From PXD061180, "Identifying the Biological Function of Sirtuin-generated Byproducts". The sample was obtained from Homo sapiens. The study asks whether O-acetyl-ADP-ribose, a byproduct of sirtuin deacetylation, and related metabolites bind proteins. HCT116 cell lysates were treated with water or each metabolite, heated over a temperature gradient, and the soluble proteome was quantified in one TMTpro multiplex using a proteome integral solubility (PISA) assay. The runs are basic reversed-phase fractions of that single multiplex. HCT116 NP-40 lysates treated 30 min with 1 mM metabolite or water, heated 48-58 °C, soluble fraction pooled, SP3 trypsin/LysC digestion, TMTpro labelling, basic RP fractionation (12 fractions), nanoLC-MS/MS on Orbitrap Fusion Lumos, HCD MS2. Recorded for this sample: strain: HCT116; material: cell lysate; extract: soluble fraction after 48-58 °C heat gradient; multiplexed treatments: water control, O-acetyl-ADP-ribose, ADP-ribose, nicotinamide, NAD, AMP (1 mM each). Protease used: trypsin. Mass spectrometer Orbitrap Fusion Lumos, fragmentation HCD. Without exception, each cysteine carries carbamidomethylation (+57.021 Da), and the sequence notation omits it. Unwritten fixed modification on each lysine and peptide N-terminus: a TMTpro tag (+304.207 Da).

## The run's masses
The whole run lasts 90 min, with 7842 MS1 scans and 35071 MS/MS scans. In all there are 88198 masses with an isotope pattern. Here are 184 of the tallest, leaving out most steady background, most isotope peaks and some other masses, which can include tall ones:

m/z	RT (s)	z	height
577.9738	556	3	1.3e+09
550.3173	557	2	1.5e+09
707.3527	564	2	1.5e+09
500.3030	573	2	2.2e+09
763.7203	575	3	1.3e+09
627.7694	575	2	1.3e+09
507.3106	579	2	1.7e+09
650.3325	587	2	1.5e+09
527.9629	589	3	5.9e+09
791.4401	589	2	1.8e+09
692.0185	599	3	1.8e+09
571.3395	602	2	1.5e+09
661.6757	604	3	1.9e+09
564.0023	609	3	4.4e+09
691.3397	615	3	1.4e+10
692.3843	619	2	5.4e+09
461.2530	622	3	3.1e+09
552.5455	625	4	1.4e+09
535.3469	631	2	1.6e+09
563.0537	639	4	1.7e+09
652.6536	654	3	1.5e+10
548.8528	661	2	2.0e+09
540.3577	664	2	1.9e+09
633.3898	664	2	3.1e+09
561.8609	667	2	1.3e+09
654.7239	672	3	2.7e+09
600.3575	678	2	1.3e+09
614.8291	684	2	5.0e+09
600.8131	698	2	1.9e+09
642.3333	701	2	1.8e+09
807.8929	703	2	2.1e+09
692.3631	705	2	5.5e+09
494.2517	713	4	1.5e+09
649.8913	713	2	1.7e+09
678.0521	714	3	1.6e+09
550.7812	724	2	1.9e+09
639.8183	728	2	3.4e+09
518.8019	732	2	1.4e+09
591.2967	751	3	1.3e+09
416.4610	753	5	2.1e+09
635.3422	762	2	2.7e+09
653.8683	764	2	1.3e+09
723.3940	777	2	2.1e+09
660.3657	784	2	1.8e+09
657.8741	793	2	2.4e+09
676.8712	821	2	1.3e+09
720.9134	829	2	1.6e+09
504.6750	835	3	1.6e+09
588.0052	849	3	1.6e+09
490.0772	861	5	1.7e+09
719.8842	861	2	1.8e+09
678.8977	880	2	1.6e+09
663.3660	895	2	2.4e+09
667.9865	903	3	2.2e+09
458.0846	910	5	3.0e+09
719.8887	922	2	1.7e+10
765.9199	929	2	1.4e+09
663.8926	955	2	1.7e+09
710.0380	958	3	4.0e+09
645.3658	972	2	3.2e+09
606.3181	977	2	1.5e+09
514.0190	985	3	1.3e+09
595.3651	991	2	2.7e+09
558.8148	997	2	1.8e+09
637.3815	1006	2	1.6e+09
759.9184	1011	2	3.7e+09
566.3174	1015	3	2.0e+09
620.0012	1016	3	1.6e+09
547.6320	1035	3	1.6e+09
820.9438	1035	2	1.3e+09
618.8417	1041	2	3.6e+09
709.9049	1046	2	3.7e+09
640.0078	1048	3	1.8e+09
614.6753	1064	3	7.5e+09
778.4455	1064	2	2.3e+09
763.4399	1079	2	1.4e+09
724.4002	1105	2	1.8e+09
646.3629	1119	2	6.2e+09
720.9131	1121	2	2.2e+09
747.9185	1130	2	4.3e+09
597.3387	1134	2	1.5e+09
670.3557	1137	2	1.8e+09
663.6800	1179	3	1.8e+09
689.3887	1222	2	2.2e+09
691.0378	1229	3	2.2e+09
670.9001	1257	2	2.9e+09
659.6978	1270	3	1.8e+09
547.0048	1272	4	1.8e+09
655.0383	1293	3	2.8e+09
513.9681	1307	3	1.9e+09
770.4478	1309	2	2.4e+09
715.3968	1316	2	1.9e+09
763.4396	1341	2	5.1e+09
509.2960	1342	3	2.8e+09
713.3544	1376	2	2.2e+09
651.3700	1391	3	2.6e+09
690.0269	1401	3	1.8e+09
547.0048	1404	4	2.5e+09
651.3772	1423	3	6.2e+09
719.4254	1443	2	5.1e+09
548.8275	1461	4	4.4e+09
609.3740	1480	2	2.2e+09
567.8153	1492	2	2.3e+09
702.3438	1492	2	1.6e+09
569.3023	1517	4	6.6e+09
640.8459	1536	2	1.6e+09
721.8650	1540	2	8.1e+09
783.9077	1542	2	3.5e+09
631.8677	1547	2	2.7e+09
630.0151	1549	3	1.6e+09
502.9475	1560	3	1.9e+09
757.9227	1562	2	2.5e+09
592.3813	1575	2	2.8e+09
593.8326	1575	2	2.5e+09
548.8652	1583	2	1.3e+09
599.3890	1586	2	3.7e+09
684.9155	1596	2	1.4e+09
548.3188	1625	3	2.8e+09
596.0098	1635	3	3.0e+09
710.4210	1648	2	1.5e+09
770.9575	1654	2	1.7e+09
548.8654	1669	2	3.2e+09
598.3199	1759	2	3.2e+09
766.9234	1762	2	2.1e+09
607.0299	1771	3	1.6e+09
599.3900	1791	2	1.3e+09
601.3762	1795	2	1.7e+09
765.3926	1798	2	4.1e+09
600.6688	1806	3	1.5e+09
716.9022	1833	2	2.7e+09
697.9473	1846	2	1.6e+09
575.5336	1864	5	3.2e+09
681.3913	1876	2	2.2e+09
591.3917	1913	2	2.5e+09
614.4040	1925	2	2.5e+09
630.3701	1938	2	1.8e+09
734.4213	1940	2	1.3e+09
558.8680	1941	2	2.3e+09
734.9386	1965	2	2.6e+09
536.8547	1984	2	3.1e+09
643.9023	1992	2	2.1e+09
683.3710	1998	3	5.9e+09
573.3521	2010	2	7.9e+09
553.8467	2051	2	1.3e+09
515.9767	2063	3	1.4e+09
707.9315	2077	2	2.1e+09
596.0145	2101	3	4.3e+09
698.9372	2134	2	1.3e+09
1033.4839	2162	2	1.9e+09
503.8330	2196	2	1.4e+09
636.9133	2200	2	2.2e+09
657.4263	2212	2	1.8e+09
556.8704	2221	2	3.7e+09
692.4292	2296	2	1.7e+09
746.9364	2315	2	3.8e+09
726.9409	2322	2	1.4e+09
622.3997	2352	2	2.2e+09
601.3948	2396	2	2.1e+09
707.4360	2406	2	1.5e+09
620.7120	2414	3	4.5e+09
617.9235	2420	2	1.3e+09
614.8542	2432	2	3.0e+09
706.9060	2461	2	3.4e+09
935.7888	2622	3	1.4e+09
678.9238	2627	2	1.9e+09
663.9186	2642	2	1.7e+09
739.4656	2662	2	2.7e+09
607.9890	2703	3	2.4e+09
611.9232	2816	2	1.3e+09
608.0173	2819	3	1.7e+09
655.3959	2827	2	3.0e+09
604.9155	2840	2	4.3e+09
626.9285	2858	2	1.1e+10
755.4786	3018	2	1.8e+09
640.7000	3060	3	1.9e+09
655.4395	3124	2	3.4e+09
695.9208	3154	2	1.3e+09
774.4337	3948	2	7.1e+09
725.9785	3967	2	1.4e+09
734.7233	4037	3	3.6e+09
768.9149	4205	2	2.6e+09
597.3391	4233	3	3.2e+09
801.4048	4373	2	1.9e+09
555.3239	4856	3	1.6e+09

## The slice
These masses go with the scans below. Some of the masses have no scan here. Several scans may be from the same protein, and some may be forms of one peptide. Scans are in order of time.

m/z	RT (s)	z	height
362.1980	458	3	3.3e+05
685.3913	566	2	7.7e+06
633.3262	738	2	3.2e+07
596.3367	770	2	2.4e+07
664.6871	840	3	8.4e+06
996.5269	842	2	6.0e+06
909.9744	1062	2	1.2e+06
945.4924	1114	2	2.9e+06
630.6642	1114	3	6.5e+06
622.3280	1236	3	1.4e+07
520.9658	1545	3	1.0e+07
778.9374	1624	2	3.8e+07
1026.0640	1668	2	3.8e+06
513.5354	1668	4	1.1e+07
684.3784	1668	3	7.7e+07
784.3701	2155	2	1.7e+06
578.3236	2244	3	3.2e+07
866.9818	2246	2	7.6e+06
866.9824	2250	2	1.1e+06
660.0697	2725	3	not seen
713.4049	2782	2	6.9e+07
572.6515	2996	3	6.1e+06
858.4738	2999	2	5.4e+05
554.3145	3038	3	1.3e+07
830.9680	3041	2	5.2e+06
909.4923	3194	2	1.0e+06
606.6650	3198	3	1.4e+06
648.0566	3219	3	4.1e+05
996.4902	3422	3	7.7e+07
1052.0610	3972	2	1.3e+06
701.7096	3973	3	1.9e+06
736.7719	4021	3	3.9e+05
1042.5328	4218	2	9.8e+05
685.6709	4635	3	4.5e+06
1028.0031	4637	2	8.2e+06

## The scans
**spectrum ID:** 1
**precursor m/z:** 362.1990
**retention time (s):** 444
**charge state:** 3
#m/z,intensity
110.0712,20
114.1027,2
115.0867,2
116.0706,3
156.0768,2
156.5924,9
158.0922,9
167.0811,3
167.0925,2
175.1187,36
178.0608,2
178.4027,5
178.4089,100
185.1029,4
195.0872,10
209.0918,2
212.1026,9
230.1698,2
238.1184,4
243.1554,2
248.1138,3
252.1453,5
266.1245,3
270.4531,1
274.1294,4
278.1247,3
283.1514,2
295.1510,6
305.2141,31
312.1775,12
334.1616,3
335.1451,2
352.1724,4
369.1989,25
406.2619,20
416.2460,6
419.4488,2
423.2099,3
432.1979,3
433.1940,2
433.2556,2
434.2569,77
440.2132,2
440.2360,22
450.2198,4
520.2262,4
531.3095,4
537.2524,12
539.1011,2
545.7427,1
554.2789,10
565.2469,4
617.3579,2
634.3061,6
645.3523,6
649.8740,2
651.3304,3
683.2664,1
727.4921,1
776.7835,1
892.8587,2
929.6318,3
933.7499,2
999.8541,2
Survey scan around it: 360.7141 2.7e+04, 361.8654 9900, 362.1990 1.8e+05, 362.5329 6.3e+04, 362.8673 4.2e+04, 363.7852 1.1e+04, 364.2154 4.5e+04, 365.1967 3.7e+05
Peak annotations:
175.1187 → y1 +R
312.1775 → y2 +H
156.5924 → y2++
369.1989 → y3 +G
185.1029 → y3++
440.2360 → y4 +A
554.2789 → y5 +N
651.3304 → y6 +P
434.2569 → b1 +E
531.3095 → b2 +P
645.3523 → b3 +N
158.0922 → y1-NH3
295.1510 → y2-NH3
352.1724 → y3-NH3
423.2099 → y4-NH3
537.2524 → y5-NH3
634.3061 → y6-NH3
406.2619 → a1
617.3579 → a3
167.0925 → internal-GH-CO
195.0872 → internal-GH
212.1026 → internal-PN
266.1245 → internal-AGH
110.0712 → H immonium
305.2141 → tag ion
Assignment: EPNAGHR
Confidence: 0.99

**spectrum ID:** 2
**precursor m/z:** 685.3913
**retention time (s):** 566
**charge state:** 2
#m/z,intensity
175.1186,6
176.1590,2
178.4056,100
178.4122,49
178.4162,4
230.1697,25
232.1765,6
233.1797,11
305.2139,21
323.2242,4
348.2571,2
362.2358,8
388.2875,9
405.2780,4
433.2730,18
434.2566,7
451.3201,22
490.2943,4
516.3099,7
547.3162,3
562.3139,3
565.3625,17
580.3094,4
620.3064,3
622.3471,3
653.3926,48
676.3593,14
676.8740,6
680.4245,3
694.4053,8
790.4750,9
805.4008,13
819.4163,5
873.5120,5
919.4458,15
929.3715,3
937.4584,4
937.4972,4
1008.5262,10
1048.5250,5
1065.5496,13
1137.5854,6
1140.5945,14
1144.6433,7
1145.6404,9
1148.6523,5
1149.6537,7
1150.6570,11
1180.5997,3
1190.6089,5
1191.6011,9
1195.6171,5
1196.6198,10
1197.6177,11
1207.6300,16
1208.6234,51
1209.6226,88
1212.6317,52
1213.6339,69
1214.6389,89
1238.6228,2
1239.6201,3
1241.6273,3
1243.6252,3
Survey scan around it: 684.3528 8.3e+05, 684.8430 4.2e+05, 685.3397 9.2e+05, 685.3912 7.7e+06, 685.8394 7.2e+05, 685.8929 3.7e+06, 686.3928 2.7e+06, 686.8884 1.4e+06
Peak annotations: no assignments
Assignment: no confident match

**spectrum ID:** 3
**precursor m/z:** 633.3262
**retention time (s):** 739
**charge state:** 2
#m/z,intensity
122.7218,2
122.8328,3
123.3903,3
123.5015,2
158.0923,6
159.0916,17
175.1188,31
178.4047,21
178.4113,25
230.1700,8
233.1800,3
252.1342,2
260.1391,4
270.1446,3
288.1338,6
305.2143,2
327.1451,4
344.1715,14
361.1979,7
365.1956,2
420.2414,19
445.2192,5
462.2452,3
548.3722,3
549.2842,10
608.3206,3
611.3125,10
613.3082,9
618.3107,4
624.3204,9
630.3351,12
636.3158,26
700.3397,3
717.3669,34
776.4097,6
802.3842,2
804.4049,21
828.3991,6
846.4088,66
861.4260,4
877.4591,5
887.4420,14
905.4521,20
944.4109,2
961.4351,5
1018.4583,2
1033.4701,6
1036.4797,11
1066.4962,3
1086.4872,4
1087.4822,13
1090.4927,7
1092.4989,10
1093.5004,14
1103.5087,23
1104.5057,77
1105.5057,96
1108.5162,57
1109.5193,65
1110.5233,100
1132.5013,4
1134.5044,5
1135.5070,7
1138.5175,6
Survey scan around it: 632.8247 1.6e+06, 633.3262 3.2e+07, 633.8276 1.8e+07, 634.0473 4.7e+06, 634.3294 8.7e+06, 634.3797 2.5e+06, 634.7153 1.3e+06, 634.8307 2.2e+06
Peak annotations:
175.1188 → y1 +R
361.1979 → y2 +W
462.2452 → y3 +T
630.3351 → y5 +PA
717.3669 → y6 +S
846.4088 → y7 +E
420.2414 → b1 +D
549.2842 → b2 +E
636.3158 → b3 +S
804.4049 → b5 +PA
905.4521 → b6 +T
158.0923 → y1-NH3
344.1715 → y2-NH3
445.2192 → y3-NH3
613.3082 → y5-NH3
700.3397 → y6-NH3
828.3991 → y7-H2O
618.3107 → b3-H2O
887.4420 → b6-H2O
608.3206 → a3
776.4097 → a5
877.4591 → a6
624.3204 → precursor-H2O++
252.1342 → internal-PAT-H2O
270.1446 → internal-PAT
159.0916 → W immonium
305.2143 → tag ion
Assignment: DESPATWR
Confidence: 0.99

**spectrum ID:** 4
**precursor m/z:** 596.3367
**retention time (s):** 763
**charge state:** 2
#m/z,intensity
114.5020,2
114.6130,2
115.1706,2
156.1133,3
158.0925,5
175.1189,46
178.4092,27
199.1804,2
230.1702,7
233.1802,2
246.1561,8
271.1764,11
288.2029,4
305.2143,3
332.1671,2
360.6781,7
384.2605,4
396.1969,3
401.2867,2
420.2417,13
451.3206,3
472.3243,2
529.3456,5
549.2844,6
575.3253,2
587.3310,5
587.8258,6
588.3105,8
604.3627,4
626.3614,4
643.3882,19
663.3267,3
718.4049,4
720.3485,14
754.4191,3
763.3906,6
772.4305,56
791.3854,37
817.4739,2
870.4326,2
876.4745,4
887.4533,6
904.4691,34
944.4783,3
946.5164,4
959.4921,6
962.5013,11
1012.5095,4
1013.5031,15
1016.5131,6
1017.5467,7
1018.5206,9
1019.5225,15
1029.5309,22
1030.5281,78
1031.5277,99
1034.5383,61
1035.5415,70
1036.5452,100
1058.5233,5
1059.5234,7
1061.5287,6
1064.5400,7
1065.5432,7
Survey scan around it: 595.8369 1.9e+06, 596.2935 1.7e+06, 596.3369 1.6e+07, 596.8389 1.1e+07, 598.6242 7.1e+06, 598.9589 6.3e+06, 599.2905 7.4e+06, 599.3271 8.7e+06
Peak annotations:
175.1189 → y1 +R
288.2029 → y2 +I
401.2867 → y3 +L
472.3243 → y4 +A
529.3456 → y5 +G
643.3882 → y6 +N
772.4305 → y7 +E
420.2417 → b1 +D
549.2844 → b2 +E
663.3267 → b3 +N
720.3485 → b4 +G
791.3854 → b5 +A
904.4691 → b6 +L
1017.5467 → b7 +I
158.0925 → y1-NH3
271.1764 → y2-NH3
384.2605 → y3-NH3
626.3614 → y6-NH3
754.4191 → y7-H2O
763.3906 → a5
876.4745 → a6
587.3310 → precursor-H2O++
587.8258 → precursor-NH3++
305.2143 → tag ion
Assignment: DENGALIR
Confidence: 0.99

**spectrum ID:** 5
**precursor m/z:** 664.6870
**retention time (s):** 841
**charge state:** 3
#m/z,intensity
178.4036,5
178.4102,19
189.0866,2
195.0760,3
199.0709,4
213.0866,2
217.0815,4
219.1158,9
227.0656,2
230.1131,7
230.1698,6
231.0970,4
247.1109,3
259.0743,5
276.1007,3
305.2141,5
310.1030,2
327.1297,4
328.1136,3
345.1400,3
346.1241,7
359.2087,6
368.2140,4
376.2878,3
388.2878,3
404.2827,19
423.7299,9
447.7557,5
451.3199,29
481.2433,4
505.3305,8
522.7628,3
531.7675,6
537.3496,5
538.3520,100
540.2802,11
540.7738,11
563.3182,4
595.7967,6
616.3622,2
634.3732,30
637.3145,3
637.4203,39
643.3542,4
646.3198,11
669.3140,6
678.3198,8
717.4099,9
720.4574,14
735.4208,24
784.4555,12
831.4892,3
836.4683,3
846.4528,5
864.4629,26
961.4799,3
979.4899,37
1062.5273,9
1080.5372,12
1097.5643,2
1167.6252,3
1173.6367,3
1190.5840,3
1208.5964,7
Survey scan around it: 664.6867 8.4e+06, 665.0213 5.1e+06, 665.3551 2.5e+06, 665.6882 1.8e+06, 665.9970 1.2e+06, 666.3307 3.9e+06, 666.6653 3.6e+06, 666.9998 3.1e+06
Peak annotations:
451.3199 → y1 +K
538.3520 → y2 +S
637.4203 → y3 +V
784.4555 → y4 +M[Oxidation]
404.2827 → b1 +V
505.3305 → b2 +T
634.3732 → b3 +E
735.4208 → b4 +T
864.4629 → b5 +E
979.4899 → b6 +D
1080.5372 → b7 +T
1208.5964 → b8 +Q
720.4574 → y4-CH4SO
447.7557 → y5-H2O++
616.3622 → b3-H2O
717.4099 → b4-H2O
846.4528 → b5-H2O
961.4799 → b6-H2O
1062.5273 → b7-H2O
1190.5840 → b8-H2O
376.2878 → a1
836.4683 → a5
643.3542 → precursor-CH4SO+++
189.0866 → internal-DT-CO
199.0709 → internal-DT-H2O
213.0866 → internal-TE-H2O
217.0815 → internal-DT
219.1158 → internal-M[Oxidation]V-CO
230.1131 → internal-TQ
231.0970 → internal-TE
247.1109 → internal-M[Oxidation]V
276.1007 → internal-QM[Oxidation]
327.1297 → internal-DTQ-H2O
328.1136 → internal-TED-H2O
345.1400 → internal-DTQ
346.1241 → internal-TED
305.2141 → tag ion
Assignment: VTETEDTQM[Oxidation]VSK
Confidence: 0.99

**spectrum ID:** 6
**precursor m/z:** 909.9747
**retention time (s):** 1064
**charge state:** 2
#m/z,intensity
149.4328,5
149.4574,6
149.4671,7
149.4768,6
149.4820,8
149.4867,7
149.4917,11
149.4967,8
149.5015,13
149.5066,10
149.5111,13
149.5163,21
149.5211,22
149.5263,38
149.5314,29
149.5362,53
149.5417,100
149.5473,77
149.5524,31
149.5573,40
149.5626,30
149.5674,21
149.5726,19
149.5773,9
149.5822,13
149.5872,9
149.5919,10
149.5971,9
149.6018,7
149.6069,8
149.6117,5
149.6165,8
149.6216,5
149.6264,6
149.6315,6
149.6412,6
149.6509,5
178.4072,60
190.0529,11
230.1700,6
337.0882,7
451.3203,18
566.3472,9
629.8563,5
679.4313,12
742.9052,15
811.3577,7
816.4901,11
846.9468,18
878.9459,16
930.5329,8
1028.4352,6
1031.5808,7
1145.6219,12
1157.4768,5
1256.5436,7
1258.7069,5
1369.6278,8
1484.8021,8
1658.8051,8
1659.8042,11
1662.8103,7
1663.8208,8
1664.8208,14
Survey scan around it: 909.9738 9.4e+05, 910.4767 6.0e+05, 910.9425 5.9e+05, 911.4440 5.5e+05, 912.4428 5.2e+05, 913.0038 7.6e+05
Peak annotations:
451.3203 → y1 +K
811.3577 → b5
Assignment: CSSGDTDEVLK
Confidence: 0.40

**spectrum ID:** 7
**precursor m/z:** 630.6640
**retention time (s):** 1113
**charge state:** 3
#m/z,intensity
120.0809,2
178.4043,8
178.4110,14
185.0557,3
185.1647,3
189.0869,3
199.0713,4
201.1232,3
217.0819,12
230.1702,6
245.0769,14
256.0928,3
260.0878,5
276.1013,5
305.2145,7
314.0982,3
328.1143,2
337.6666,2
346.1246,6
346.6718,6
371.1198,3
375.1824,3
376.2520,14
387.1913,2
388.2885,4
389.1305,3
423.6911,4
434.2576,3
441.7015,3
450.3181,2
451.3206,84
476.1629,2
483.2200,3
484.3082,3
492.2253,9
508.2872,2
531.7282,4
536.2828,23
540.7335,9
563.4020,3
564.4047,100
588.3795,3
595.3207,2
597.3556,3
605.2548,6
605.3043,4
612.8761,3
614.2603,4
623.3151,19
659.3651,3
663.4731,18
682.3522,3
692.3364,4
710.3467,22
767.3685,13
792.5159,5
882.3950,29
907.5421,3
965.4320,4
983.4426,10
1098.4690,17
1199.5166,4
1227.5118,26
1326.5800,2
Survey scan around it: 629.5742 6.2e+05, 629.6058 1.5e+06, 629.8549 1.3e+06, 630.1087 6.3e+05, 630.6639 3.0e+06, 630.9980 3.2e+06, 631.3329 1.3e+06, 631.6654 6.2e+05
Peak annotations:
451.3206 → y1 +K
564.4047 → y2 +L
663.4731 → y3 +V
792.5159 → y4 +E
907.5421 → y5 +D
376.2520 → b1 +A
536.2828 → b2 +C
623.3151 → b3 +S
710.3467 → b4 +S
767.3685 → b5 +G
882.3950 → b6 +D
983.4426 → b7 +T
1098.4690 → b8 +D
1227.5118 → b9 +E
1326.5800 → b10 +V
605.3043 → b3-H2O
692.3364 → b4-H2O
965.4320 → b7-H2O
508.2872 → a2
595.3207 → a3
682.3522 → a4
1199.5166 → a9
189.0869 → internal-DT-CO
199.0713 → internal-DT-H2O
217.0819 → internal-DT
245.0769 → internal-DE
260.0878 → internal-SGD
328.1143 → internal-TDE-H2O
346.1246 → internal-TDE
389.1305 → internal-GDTD
305.2145 → tag ion
Assignment: ACSSGDTDEVLK
Confidence: 0.99

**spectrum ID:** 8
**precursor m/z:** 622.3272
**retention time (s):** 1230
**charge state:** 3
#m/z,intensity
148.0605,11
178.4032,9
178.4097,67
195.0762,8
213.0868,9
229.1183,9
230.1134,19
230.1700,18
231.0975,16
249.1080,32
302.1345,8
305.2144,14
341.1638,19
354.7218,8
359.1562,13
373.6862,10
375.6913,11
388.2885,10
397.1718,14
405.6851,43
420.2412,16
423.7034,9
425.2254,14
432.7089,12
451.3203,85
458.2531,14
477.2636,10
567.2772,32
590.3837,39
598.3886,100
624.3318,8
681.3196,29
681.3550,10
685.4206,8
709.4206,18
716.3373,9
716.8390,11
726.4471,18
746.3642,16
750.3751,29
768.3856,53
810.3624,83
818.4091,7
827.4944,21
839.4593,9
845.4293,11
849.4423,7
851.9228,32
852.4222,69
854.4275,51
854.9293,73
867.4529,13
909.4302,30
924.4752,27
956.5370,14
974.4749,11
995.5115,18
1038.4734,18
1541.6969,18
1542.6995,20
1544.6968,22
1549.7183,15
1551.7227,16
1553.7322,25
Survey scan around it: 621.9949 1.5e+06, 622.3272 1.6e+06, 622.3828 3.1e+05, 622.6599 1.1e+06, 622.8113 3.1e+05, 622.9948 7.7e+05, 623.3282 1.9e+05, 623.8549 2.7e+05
Peak annotations:
451.3203 → y1 +K
598.3886 → y2 +F
726.4471 → y3 +Q
827.4944 → y4 +T
956.5370 → y5 +E
420.2412 → b1 +D
567.2772 → b2 +M[Oxidation]
681.3196 → b3 +N
810.3624 → b4 +E
909.4302 → b5 +V
1038.4734 → b6 +E
709.4206 → y3-NH3
746.3642 → b4-CH4SO
845.4293 → b5-CH4SO
974.4749 → b6-CH4SO
359.1562 → internal-ETQ
305.2144 → tag ion
Assignment: DM[Oxidation]NEVETQFK
Confidence: 0.99

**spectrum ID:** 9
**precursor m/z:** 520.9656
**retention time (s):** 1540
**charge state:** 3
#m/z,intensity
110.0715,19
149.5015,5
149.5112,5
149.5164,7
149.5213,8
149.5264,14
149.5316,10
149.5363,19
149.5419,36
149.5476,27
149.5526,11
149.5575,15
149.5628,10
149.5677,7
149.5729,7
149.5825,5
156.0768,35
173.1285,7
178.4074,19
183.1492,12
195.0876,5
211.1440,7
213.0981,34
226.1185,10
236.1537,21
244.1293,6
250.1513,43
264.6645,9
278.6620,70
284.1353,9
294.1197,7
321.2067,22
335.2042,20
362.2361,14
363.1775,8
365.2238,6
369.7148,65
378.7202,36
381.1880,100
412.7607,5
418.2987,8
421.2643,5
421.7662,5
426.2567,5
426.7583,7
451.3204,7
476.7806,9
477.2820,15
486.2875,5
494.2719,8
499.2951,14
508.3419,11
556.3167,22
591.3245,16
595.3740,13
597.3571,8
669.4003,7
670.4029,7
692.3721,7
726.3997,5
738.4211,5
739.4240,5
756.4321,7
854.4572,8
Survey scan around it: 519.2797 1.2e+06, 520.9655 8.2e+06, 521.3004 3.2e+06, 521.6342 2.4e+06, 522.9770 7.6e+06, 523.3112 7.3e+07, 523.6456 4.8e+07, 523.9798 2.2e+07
Peak annotations:
156.0768 → y1 +H
213.0981 → y2 +G
284.1353 → y3 +A
381.1880 → y4 +P
494.2719 → y5 +L
591.3245 → y6 +P
692.3721 → y7 +T
362.2361 → b1 +G
499.2951 → b2 +H
250.1513 → b2++
556.3167 → b3 +G
278.6620 → b3++
669.4003 → b4 +L
335.2042 → b4++
756.4321 → b5 +S
378.7202 → b5++
195.0876 → y2-H2O
363.1775 → y4-H2O
738.4211 → b5-H2O
369.7148 → b5-H2O++
426.2567 → b6-H2O++
476.7806 → b7-H2O++
183.1492 → internal-PL-CO
211.1440 → internal-PL
226.1185 → internal-PAG
110.0715 → H immonium
Assignment: GHGLSITPLPAGH
Confidence: 0.99

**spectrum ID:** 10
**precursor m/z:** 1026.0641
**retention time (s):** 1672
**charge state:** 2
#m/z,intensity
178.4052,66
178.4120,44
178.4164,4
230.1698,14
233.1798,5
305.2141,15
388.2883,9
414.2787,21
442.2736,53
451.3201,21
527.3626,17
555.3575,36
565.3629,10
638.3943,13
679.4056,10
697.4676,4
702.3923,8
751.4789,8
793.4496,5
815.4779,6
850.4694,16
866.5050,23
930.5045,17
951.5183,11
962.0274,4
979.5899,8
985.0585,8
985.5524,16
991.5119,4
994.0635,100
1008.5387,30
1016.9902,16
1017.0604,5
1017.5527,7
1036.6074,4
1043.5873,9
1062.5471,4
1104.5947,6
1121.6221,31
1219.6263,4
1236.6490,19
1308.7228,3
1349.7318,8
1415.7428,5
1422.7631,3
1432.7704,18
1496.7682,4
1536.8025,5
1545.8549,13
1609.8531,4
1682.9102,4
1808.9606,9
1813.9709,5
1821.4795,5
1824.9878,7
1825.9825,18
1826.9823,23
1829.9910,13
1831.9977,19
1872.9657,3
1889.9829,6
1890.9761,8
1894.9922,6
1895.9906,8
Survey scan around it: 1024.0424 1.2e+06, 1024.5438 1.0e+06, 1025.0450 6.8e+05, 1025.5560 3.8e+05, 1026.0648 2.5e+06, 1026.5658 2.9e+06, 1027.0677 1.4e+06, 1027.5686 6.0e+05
Peak annotations:
451.3201 → y1 +K
565.3629 → y2 +N
679.4056 → y3 +N
793.4496 → y4 +N
850.4694 → y5 +G
951.5183 → y6 +T
1008.5387 → y7 +G
1121.6221 → y8 +L
1236.6490 → y9 +D
1349.7318 → y10 +I
1496.7682 → y11 +M[Oxidation]
1609.8531 → y12 +I
442.2736 → b1 +H
555.3575 → b2 +I
702.3923 → b3 +M[Oxidation]
815.4779 → b4 +I
930.5045 → b5 +D
1043.5873 → b6 +L
991.5119 → y7-NH3
1104.5947 → y8-NH3
1219.6263 → y9-NH3
1432.7704 → y11-CH4SO
1545.8549 → y12-CH4SO
638.3943 → b3-CH4SO
751.4789 → b4-CH4SO
866.5050 → b5-CH4SO
979.5899 → b6-CH4SO
1036.6074 → b7-CH4SO
1308.7228 → b10-CH4SO
1422.7631 → b11-CH4SO
1536.8025 → b12-CH4SO
414.2787 → a1
527.3626 → a2
994.0635 → precursor-CH4SO++
1017.0604 → precursor-H2O++
1017.5527 → precursor-NH3++
305.2141 → tag ion
Assignment: HIM[Oxidation]IDLGTGNNNK
Confidence: 0.99

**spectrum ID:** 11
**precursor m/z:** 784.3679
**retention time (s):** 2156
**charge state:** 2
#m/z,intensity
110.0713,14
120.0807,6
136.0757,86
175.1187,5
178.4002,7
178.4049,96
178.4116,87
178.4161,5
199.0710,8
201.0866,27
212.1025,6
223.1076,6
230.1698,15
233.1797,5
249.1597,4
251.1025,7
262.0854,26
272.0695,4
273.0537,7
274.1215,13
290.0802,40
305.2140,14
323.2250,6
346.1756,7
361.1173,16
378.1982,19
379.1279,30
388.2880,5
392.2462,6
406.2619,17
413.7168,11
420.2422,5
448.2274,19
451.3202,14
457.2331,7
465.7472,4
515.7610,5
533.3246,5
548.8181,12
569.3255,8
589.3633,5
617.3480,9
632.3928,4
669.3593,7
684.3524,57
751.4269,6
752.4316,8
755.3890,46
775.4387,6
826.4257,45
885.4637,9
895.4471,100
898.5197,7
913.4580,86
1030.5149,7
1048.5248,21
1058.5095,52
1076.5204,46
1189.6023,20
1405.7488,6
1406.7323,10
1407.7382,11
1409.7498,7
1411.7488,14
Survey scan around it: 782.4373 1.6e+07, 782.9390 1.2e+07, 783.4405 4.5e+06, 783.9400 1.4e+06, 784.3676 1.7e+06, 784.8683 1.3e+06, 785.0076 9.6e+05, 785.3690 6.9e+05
Peak annotations:
379.1279 → y3 +CEA
406.2619 → b1 +T
569.3255 → b2 +Y
684.3524 → b3 +D
755.3890 → b4 +A
826.4257 → b5 +A
913.4580 → b6 +S
1076.5204 → b7 +Y
1189.6023 → b8 +I
201.0866 → y2-H2O
361.1173 → y3-H2O
895.4471 → b6-H2O
1058.5095 → b7-H2O
885.4637 → a6
1048.5248 → a7
223.1076 → internal-SY-CO
251.1025 → internal-SY
262.0854 → internal-CE-CO
272.0695 → internal-CE-H2O
274.1215 → internal-IC
290.0802 → internal-CE
136.0757 → Y immonium
305.2140 → tag ion
Assignment: TYDAASYICEA
Confidence: 0.99

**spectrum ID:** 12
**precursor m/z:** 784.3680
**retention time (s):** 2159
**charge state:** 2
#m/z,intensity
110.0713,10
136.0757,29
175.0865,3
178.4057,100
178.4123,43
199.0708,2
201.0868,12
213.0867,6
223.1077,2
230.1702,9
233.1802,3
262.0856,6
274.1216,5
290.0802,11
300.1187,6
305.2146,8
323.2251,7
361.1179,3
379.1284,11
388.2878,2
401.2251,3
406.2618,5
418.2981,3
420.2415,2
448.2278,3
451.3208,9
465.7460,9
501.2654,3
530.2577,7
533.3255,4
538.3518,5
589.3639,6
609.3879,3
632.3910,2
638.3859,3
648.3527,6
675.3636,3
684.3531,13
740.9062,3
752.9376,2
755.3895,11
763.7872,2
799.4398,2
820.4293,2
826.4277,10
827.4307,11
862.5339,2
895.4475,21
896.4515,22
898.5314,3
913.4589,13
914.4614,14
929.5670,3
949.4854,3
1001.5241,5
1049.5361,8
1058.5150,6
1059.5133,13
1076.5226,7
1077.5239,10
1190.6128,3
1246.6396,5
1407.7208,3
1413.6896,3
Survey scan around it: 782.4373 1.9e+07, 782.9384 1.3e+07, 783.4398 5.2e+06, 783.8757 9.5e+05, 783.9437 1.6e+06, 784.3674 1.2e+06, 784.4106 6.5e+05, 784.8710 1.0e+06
The same precursor as scan 11 and at about the same time. The peaks in common include that scan's b1, b3, b4, b5, b6, b7 and y3.
Peak annotations:
379.1284 → y3 +CEA
406.2618 → b1 +T
684.3531 → b3 +YD
755.3895 → b4 +A
826.4277 → b5 +A
913.4589 → b6 +S
1076.5226 → b7 +Y
201.0868 → y2-H2O
361.1179 → y3-H2O
895.4475 → b6-H2O
1058.5150 → b7-H2O
136.0757 → Y immonium
305.2146 → tag ion
896.4515 → b6-H2O M+1
914.4614 → b6 M+1
Assignment: TYDAASYICEA
Confidence: 0.99

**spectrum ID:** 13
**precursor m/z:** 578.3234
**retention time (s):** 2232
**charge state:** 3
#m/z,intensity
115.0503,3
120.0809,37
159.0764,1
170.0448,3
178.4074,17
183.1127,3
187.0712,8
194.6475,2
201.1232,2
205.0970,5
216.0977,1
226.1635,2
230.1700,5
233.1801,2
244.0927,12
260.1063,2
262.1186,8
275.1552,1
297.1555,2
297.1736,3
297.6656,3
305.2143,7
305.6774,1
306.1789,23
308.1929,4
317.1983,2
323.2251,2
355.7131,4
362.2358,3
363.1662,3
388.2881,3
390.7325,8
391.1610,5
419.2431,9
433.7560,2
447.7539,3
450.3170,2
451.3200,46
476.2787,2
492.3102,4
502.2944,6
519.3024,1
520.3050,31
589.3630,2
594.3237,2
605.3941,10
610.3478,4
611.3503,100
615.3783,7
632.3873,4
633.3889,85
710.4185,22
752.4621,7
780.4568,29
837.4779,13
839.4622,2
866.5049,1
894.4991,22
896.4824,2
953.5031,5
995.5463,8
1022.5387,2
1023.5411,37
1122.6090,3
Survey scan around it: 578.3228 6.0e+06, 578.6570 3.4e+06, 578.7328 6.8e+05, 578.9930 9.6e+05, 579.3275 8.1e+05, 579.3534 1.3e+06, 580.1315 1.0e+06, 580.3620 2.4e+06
Peak annotations:
451.3200 → y1 +K
226.1635 → y1++
611.3503 → y2 +C
306.1789 → y2++
710.4185 → y3 +V
355.7131 → y3++
839.4622 → y4 +E
896.4824 → y5 +G
953.5031 → y6 +G
362.2358 → b1 +G
520.3050 → b3 +GT
633.3889 → b4 +L
780.4568 → b5 +F
837.4779 → b6 +G
894.4991 → b7 +G
1023.5411 → b8 +E
1122.6090 → b9 +V
594.3237 → y2-NH3
297.6656 → y2-NH3++
502.2944 → b3-H2O
615.3783 → b4-H2O
492.3102 → a3
605.3941 → a4
752.4621 → a5
866.5049 → a7
995.5463 → a8
115.0503 → internal-GG
159.0764 → internal-GT
187.0712 → internal-GE
205.0970 → internal-FG
244.0927 → internal-GGE
260.1063 → internal-VC
262.1186 → internal-FGG
391.1610 → internal-FGGE
120.0809 → F immonium
305.2143 → tag ion
Assignment: GGTLFGGEVCK
Confidence: 0.99

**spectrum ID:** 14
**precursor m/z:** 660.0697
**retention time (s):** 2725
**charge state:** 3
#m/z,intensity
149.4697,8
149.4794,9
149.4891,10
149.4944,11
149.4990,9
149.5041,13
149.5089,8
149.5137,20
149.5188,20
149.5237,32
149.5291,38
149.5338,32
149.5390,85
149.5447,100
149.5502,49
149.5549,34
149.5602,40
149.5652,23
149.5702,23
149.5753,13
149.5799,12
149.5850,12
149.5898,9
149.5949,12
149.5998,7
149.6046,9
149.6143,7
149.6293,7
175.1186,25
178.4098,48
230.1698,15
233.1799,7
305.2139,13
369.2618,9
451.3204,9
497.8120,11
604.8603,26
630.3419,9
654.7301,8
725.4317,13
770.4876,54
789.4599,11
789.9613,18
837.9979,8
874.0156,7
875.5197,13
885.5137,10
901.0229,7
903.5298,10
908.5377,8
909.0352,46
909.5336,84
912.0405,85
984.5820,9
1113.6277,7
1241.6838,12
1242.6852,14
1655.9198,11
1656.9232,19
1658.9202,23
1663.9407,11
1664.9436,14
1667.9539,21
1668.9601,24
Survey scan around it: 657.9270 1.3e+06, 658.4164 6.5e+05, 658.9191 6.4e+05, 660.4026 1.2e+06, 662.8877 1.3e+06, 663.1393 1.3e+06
Peak annotations:
175.1186 → y1 +R
770.4876 → y6
885.5137 → y7 +D
984.5820 → y8 +V
1113.6277 → y9 +E
1241.6838 → y10 +Q
369.2618 → b1++ +K
497.8120 → b3++ +QE
604.8603 → b5++ +VD
725.4317 → b7++ +LQ
789.4599 → b8++ +Q
305.2139 → tag ion
789.9613 → b8++ M+1
1242.6852 → y10 M+1
Assignment: KQEVDLQQLIR
Confidence: 0.90

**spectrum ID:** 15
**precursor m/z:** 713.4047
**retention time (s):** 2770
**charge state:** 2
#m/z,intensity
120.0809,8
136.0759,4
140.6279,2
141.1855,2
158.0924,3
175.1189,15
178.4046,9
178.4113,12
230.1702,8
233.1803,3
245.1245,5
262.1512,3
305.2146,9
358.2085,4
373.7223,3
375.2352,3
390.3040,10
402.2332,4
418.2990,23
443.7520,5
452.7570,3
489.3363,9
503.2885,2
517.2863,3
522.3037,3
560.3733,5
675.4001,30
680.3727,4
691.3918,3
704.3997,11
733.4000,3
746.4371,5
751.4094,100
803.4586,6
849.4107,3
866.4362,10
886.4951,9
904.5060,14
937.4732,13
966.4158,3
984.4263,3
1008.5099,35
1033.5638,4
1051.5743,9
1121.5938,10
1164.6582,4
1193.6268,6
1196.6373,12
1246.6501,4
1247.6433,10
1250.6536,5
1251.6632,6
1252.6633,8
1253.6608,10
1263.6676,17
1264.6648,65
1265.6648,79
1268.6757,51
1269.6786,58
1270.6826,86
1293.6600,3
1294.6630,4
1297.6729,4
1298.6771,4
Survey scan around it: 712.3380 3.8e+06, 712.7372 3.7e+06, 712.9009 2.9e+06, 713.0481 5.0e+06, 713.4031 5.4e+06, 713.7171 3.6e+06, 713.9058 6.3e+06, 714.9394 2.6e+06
Peak annotations:
175.1189 → y1 +R
262.1512 → y2 +S
375.2352 → y3 +L
522.3037 → y4 +F
680.3727 → y6 +GT
751.4094 → y7 +A
866.4362 → y8 +D
937.4732 → y9 +A
1008.5099 → y10 +A
418.2990 → b1 +L
489.3363 → b2 +A
560.3733 → b3 +A
675.4001 → b4 +D
746.4371 → b5 +A
803.4586 → b6 +G
904.5060 → b7 +T
1051.5743 → b8 +F
1164.6582 → b9 +L
158.0924 → y1-NH3
245.1245 → y2-NH3
358.2085 → y3-NH3
733.4000 → y7-H2O
849.4107 → y8-NH3
886.4951 → b7-H2O
1033.5638 → b8-H2O
390.3040 → a1
704.3997 → precursor-H2O++
120.0809 → F immonium
305.2146 → tag ion
Assignment: LAADAGTFLSR
Confidence: 0.99

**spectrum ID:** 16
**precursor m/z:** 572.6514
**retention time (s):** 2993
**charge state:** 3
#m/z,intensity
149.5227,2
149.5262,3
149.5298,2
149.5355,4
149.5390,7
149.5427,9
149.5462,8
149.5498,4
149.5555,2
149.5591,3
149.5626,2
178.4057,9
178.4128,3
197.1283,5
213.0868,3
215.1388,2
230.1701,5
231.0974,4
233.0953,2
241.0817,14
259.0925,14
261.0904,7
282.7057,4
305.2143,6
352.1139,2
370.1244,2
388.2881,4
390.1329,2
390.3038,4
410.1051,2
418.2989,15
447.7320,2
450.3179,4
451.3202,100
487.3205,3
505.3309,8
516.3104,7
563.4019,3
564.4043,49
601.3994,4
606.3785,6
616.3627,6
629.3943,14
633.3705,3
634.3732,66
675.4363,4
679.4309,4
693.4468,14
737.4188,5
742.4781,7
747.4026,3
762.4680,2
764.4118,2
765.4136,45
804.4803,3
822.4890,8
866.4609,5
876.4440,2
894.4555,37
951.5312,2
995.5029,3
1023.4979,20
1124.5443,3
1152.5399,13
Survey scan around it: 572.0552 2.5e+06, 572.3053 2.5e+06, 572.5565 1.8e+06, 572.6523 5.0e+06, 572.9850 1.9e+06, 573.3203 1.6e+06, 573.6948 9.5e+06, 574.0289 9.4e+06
Peak annotations:
451.3202 → y1 +K
564.4043 → y2 +L
282.7057 → y2++
693.4468 → y3 +E
822.4890 → y4 +E
951.5312 → y5 +E
418.2989 → b1 +I
505.3309 → b2 +S
634.3732 → b3 +E
765.4136 → b4 +M
894.4555 → b5 +E
1023.4979 → b6 +E
1152.5399 → b7 +E
675.4363 → y3-H2O
804.4803 → y4-H2O
487.3205 → b2-H2O
616.3627 → b3-H2O
747.4026 → b4-H2O
876.4440 → b5-H2O
390.3038 → a1
606.3785 → a3
737.4188 → a4
866.4609 → a5
995.5029 → a6
1124.5443 → a7
231.0974 → internal-EE-CO
233.0953 → internal-EM-CO
241.0817 → internal-EE-H2O
259.0925 → internal-EE
261.0904 → internal-EM
390.1329 → internal-EME
305.2143 → tag ion
Assignment: ISEMEEELK
Confidence: 0.99

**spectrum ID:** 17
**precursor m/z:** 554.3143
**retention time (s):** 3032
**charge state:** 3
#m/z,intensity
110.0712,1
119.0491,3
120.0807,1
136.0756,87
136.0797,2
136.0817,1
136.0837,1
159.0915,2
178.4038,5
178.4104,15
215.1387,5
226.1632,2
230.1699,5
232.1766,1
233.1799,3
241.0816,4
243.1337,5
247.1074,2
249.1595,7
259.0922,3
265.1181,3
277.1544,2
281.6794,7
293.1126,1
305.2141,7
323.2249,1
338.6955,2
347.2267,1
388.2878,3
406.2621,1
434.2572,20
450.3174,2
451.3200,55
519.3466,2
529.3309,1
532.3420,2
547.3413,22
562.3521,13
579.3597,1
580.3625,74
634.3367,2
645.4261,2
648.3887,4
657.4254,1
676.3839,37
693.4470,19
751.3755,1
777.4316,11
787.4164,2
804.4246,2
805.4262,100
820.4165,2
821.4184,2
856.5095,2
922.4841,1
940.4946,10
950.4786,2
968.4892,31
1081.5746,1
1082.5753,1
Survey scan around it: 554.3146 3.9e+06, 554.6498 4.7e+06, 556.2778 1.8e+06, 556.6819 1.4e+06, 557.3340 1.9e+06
Peak annotations:
451.3200 → y1 +K
226.1632 → y1++
580.3625 → y2 +E
693.4470 → y3 +L
347.2267 → y3++
856.5095 → y4 +Y
434.2572 → b1 +E
547.3413 → b2 +L
676.3839 → b3 +E
805.4262 → b4 +E
968.4892 → b5 +Y
1081.5746 → b6 +L
562.3521 → y2-H2O
281.6794 → y2-H2O++
529.3309 → b2-H2O
787.4164 → b4-H2O
950.4786 → b5-H2O
406.2621 → a1
519.3466 → a2
648.3887 → a3
777.4316 → a4
940.4946 → a5
215.1387 → internal-LE-CO
241.0816 → internal-EE-H2O
243.1337 → internal-LE
249.1595 → internal-YL-CO
259.0922 → internal-EE
265.1181 → internal-EY-CO
277.1544 → internal-YL
293.1126 → internal-EY
136.0756 → Y immonium
305.2141 → tag ion
Assignment: ELEEYLEK
Confidence: 0.99

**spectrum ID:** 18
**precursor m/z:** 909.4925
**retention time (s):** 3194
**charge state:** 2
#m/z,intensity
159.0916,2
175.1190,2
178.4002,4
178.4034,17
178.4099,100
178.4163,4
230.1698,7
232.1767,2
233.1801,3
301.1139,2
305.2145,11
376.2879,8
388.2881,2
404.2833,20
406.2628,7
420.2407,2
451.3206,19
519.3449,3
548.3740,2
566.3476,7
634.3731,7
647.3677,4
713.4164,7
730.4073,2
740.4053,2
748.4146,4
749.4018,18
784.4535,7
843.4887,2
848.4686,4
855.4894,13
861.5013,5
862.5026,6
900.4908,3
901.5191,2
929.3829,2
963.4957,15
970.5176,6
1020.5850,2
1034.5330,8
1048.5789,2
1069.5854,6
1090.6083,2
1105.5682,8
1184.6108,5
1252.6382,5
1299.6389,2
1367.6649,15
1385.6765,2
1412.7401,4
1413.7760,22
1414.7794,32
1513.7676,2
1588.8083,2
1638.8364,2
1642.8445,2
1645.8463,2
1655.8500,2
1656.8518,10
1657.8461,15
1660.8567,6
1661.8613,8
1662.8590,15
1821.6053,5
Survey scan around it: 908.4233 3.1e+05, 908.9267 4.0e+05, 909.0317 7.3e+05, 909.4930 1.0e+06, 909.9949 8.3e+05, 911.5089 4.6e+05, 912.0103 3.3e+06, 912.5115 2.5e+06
Peak annotations:
451.3206 → y1 +K
566.3476 → y2 +D
713.4164 → y3 +F
784.4535 → y4 +A
855.4894 → y5 +A
970.5176 → y6 +D
1069.5854 → y7 +V
1184.6108 → y8 +D
1299.6389 → y9 +D
406.2628 → b1 +T
519.3449 → b2 +L
634.3731 → b3 +D
749.4018 → b4 +D
848.4686 → b5 +V
963.4957 → b6 +D
1034.5330 → b7 +A
1105.5682 → b8 +A
1252.6382 → b9 +F
1367.6649 → b10 +D
900.4908 → precursor-H2O++
305.2145 → tag ion
Assignment: TLDDVDAAFDK
Confidence: 0.99

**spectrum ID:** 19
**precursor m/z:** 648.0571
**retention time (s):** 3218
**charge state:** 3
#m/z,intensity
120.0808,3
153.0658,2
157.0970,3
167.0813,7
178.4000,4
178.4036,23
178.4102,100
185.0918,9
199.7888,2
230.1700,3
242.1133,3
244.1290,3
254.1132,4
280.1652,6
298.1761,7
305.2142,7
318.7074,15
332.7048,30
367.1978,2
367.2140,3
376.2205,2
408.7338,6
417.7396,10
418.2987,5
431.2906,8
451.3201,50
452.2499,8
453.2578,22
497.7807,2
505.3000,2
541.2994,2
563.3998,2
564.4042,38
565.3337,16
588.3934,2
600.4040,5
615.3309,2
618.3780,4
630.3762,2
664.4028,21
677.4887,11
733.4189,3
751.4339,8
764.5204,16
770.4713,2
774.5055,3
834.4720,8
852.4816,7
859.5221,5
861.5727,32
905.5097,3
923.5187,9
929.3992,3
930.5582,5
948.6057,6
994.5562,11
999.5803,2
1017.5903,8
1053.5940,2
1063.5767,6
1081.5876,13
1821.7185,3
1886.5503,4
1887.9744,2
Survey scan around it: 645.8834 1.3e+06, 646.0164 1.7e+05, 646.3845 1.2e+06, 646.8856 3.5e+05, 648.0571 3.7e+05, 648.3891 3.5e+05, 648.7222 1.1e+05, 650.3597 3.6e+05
Peak annotations:
451.3201 → y1 +K
564.4042 → y2 +I
677.4887 → y3 +L
764.5204 → y4 +S
861.5727 → y5 +P
431.2906 → y5++
948.6057 → y6 +S
452.2499 → b1 +M[Oxidation]
565.3337 → b2 +L
664.4028 → b3 +V
751.4339 → b4 +S
852.4816 → b5 +T
923.5187 → b6 +A
994.5562 → b7 +A
1081.5876 → b8 +S
600.4040 → b3-CH4SO
733.4189 → b4-H2O
834.4720 → b5-H2O
859.5221 → b6-CH4SO
905.5097 → b6-H2O
930.5582 → b7-CH4SO
1017.5903 → b8-CH4SO
1063.5767 → b8-H2O
1053.5940 → a8
157.0970 → internal-SP-CO
167.0813 → internal-SP-H2O
185.0918 → internal-SP
244.1290 → internal-TAA
280.1652 → internal-PSL-H2O
298.1761 → internal-PSL
305.2142 → tag ion
Assignment: M[Oxidation]LVSTAASPSLIK
Confidence: 0.99

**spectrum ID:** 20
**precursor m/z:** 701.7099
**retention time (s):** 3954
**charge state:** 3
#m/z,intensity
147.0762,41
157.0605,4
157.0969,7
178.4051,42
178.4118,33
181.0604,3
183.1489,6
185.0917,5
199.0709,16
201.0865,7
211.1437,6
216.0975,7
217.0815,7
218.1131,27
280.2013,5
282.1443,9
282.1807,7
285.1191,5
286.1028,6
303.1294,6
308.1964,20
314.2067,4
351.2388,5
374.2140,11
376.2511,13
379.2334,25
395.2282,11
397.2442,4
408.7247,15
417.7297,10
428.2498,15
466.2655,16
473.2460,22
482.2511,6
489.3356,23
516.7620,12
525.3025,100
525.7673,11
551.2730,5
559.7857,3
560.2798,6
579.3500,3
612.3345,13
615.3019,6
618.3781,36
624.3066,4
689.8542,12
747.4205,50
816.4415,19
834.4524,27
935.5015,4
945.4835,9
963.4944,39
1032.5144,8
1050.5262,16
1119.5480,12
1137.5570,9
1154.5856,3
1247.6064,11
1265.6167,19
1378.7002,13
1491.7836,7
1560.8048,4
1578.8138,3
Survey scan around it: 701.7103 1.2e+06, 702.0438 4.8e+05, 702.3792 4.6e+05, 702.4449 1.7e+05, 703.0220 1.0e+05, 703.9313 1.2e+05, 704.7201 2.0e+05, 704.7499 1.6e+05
Peak annotations:
147.0762 → y1 +Q
218.1131 → y2 +A
428.2498 → y4 +PL
525.3025 → y5 +P
612.3345 → y6 +S
376.2511 → b1 +A
489.3356 → b2 +L
618.3781 → b3 +E
747.4205 → b4 +E
834.4524 → b5 +S
963.4944 → b6 +E
1050.5262 → b7 +S
1137.5570 → b8 +S
1265.6167 → b9 +Q
1378.7002 → b10 +L
1491.7836 → b11 +I
1578.8138 → b12 +S
201.0865 → y2-NH3
816.4415 → b5-H2O
945.4835 → b6-H2O
1032.5144 → b7-H2O
1119.5480 → b8-H2O
1247.6064 → b9-H2O
1560.8048 → b12-H2O
935.5015 → a6
157.0969 → internal-SP-CO
183.1489 → internal-PL-CO
185.0917 → internal-SP
199.0709 → internal-ES-H2O
211.1437 → internal-PL
216.0975 → internal-SQ
217.0815 → internal-ES
282.1443 → internal-SPP
282.1807 → internal-PLA
285.1191 → internal-SSQ-H2O
303.1294 → internal-SSQ
308.1964 → internal-PPL
314.2067 → internal-LIS
379.2334 → internal-PPLA
395.2282 → internal-ISPP
Assignment: ALEESESSQLISPPLAQ
Confidence: 0.99

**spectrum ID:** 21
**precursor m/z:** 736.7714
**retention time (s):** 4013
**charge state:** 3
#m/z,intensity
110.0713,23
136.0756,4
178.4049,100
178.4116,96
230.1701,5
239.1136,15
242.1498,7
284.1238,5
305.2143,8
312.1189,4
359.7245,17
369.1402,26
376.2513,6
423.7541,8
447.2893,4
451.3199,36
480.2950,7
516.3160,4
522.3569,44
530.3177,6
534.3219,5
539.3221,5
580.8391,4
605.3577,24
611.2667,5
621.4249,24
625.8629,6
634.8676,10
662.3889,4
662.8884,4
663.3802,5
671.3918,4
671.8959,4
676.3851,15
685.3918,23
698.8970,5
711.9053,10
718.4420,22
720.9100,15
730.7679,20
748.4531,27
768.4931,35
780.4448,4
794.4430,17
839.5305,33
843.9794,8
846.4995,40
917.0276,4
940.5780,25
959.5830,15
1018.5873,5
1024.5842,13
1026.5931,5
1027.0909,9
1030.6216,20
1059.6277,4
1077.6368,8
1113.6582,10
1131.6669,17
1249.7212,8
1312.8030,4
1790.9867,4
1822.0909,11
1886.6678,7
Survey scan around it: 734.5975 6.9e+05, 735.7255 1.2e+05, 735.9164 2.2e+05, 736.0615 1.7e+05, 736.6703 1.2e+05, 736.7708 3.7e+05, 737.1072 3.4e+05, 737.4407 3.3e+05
Peak annotations:
451.3199 → y1 +K
522.3569 → y2 +A
621.4249 → y3 +V
768.4931 → y4 +F
839.5305 → y5 +A
940.5780 → y6 +T
1077.6368 → y7 +H
539.3221 → y7++
1249.7212 → y9 +AT
917.0276 → y15++
376.2513 → b1 +A
447.2893 → b2 +A
534.3219 → b3 +S
605.3577 → b4 +A
718.4420 → b5 +L
846.4995 → b6 +Q
959.5830 → b7 +I
1030.6216 → b8 +A
1131.6669 → b9 +T
634.8676 → b10++ +H
685.3918 → b11++ +T
720.9100 → b12++ +A
794.4430 → b13++ +F
843.9794 → b14++ +V
1059.6277 → y7-H2O
530.3177 → y7-H2O++
580.8391 → y8-H2O++
1113.6582 → b9-H2O
625.8629 → b10-H2O++
676.3851 → b11-H2O++
711.9053 → b12-H2O++
730.7679 → precursor-H2O+++
239.1136 → internal-TH
242.1498 → internal-LQ
110.0713 → H immonium
305.2143 → tag ion
Assignment: AASALQIATHTAFVAK
Confidence: 0.99

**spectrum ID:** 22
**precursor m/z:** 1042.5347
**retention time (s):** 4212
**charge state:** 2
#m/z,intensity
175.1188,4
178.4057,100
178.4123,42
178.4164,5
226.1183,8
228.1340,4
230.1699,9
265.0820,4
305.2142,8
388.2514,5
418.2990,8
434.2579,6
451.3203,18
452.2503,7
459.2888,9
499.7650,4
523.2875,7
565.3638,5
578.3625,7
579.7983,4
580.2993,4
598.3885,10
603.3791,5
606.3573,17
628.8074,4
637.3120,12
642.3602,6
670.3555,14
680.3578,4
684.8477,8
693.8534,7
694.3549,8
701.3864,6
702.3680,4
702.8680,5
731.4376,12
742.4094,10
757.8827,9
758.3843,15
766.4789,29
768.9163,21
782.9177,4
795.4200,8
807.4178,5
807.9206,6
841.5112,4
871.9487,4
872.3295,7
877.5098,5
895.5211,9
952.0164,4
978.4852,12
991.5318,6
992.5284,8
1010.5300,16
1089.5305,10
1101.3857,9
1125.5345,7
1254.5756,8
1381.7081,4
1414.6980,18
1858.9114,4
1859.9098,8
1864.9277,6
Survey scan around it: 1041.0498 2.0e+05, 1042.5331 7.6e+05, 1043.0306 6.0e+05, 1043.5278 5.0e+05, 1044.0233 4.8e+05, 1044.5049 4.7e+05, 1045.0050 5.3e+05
Peak annotations:
451.3203 → y1 +K
598.3885 → y2 +F
766.4789 → y4 +PA
895.5211 → y5 +E
1414.6980 → y9
452.2503 → b1 +M[Oxidation]
523.2875 → b2 +A
670.3555 → b3 +F
877.5098 → y5-H2O
992.5284 → y6-H2O
459.2888 → b2-CH4SO
606.3573 → b3-CH4SO
1125.5345 → b7-CH4SO
1254.5756 → b8-CH4SO
642.3602 → a3
1010.5300 → precursor-CH4SO++
305.2142 → tag ion
Assignment: M[Oxidation]AFPCFDEPAFK
Confidence: 0.90

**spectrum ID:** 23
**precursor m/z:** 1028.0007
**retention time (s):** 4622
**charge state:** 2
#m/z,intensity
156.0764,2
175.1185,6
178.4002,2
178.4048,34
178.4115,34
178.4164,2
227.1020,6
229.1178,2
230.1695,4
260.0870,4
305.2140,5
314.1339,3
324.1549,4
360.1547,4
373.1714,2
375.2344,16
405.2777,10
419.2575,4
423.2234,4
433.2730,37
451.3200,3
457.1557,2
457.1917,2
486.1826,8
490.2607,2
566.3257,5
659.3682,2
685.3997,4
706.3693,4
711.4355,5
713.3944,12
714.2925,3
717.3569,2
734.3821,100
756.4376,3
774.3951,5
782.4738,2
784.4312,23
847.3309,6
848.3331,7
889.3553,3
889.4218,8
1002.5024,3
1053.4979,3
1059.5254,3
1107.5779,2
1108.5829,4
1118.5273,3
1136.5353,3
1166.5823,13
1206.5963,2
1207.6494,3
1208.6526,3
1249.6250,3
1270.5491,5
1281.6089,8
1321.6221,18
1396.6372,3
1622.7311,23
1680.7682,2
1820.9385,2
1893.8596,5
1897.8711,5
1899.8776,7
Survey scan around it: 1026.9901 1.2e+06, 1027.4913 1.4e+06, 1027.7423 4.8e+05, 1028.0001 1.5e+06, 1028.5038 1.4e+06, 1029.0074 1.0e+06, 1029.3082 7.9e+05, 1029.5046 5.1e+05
Peak annotations:
175.1185 → y1 +R
375.2344 → y3 +VT
490.2607 → y4 +D
734.3821 → y6 +PF
1053.4979 → y9 +GFD
1166.5823 → y10 +L
1281.6089 → y11 +D
1396.6372 → y12 +D
1622.7311 → y14 +PE
433.2730 → b1 +Q
659.3682 → b3 +PE
774.3951 → b4 +D
889.4218 → b5 +D
1002.5024 → b6 +L
1059.5254 → b7 +G
1206.5963 → b8 +F
1321.6221 → b9 +D
1680.7682 → b12 +PFD
717.3569 → y6-NH3
405.2777 → a1
227.1020 → internal-PE
229.1178 → internal-DL
360.1547 → internal-FDP
457.1557 → internal-PEDD
305.2140 → tag ion
Assignment: QPEDDLGFDPFDVTR
Confidence: 0.99

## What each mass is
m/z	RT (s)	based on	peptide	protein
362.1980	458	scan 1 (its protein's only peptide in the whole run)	EPNAGHR	SIRT5 (rests on one peptide)
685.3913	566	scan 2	unassigned	-
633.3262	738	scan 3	DESPATWR	PPP1R12A
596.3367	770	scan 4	DENGALIR	PPP1R12A (or a close relative)
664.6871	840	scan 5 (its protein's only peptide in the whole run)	VTETEDTQM[Oxidation]VSK	MTUS1 (rests on one peptide)
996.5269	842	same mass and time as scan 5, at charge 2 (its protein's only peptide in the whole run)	VTETEDTQM[Oxidation]VSK	MTUS1 (rests on one peptide)
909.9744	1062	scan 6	CSSGDTDEVLK (only a guess)	PPP1R12A, if the peptide is right
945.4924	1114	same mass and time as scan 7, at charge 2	ACSSGDTDEVLK	PPP1R12A
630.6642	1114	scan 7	ACSSGDTDEVLK	PPP1R12A
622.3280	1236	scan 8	DM[Oxidation]NEVETQFK	ERAP1
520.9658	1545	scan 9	GHGLSITPLPAGH	CPSF2
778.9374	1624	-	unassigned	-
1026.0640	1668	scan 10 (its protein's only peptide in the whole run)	HIM[Oxidation]IDLGTGNNNK	TXNL4A (rests on one peptide)
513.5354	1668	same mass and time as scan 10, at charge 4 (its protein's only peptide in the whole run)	HIM[Oxidation]IDLGTGNNNK	TXNL4A (rests on one peptide)
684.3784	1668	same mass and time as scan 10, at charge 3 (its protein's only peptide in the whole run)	HIM[Oxidation]IDLGTGNNNK	TXNL4A (rests on one peptide)
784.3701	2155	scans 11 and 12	TYDAASYICEA	TMPO
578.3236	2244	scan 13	GGTLFGGEVCK	TMPO
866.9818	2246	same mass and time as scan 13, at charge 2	GGTLFGGEVCK	TMPO
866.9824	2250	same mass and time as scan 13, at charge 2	GGTLFGGEVCK	TMPO
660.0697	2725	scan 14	KQEVDLQQLIR	GSDME
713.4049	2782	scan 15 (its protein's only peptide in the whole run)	LAADAGTFLSR	SH3GLB1 (rests on one peptide)
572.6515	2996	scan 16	ISEMEEELK	PPP1R12A
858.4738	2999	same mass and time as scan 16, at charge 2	ISEMEEELK	PPP1R12A
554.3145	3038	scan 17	ELEEYLEK	CPSF2
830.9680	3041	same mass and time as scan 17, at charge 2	ELEEYLEK	CPSF2
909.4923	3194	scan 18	TLDDVDAAFDK	CPSF2
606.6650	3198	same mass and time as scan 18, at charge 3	TLDDVDAAFDK	CPSF2
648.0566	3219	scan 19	M[Oxidation]LVSTAASPSLIK	TMPO
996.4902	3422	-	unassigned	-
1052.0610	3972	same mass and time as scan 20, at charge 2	ALEESESSQLISPPLAQ	TMPO
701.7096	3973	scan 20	ALEESESSQLISPPLAQ	TMPO
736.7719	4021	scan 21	AASALQIATHTAFVAK	TMPO
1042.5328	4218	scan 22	M[Oxidation]AFPCFDEPAFK	ERAP1
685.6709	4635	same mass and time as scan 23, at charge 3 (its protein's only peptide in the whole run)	QPEDDLGFDPFDVTR	CNOT4 (rests on one peptide)
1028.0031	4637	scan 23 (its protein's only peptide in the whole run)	QPEDDLGFDPFDVTR	CNOT4 (rests on one peptide)

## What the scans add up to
- Scans 3, 4, 7 and 16: 4 peptides of Protein phosphatase 1 regulatory subunit 12A (PPP1R12A, O14974). These scans cover residues 47-58, 430-437, 994-1002 and 1016-1023 of its 1030 residues. 1 of the peptides could also come from a close relative. Scan 6 may belong here too.
- Scans 8 and 22: 2 peptides of Endoplasmic reticulum aminopeptidase 1 (ERAP1, Q9NZ08). These scans cover residues 189-200 and 691-700 of its 941 residues.
- Scans 9, 17 and 18: 3 peptides of Cleavage and polyadenylation specificity factor subunit 2 (CPSF2, Q9P2I0). These scans cover residues 115-125, 141-153 and 391-398 of its 782 residues.
- Scans 11, 12, 13, 19, 20 and 21: 5 peptides of Lamina-associated polypeptide 2, isoform alpha (TMPO, P42166). These scans cover residues 303-315, 359-375, 576-591, 621-631 and 675-685 of its 694 residues.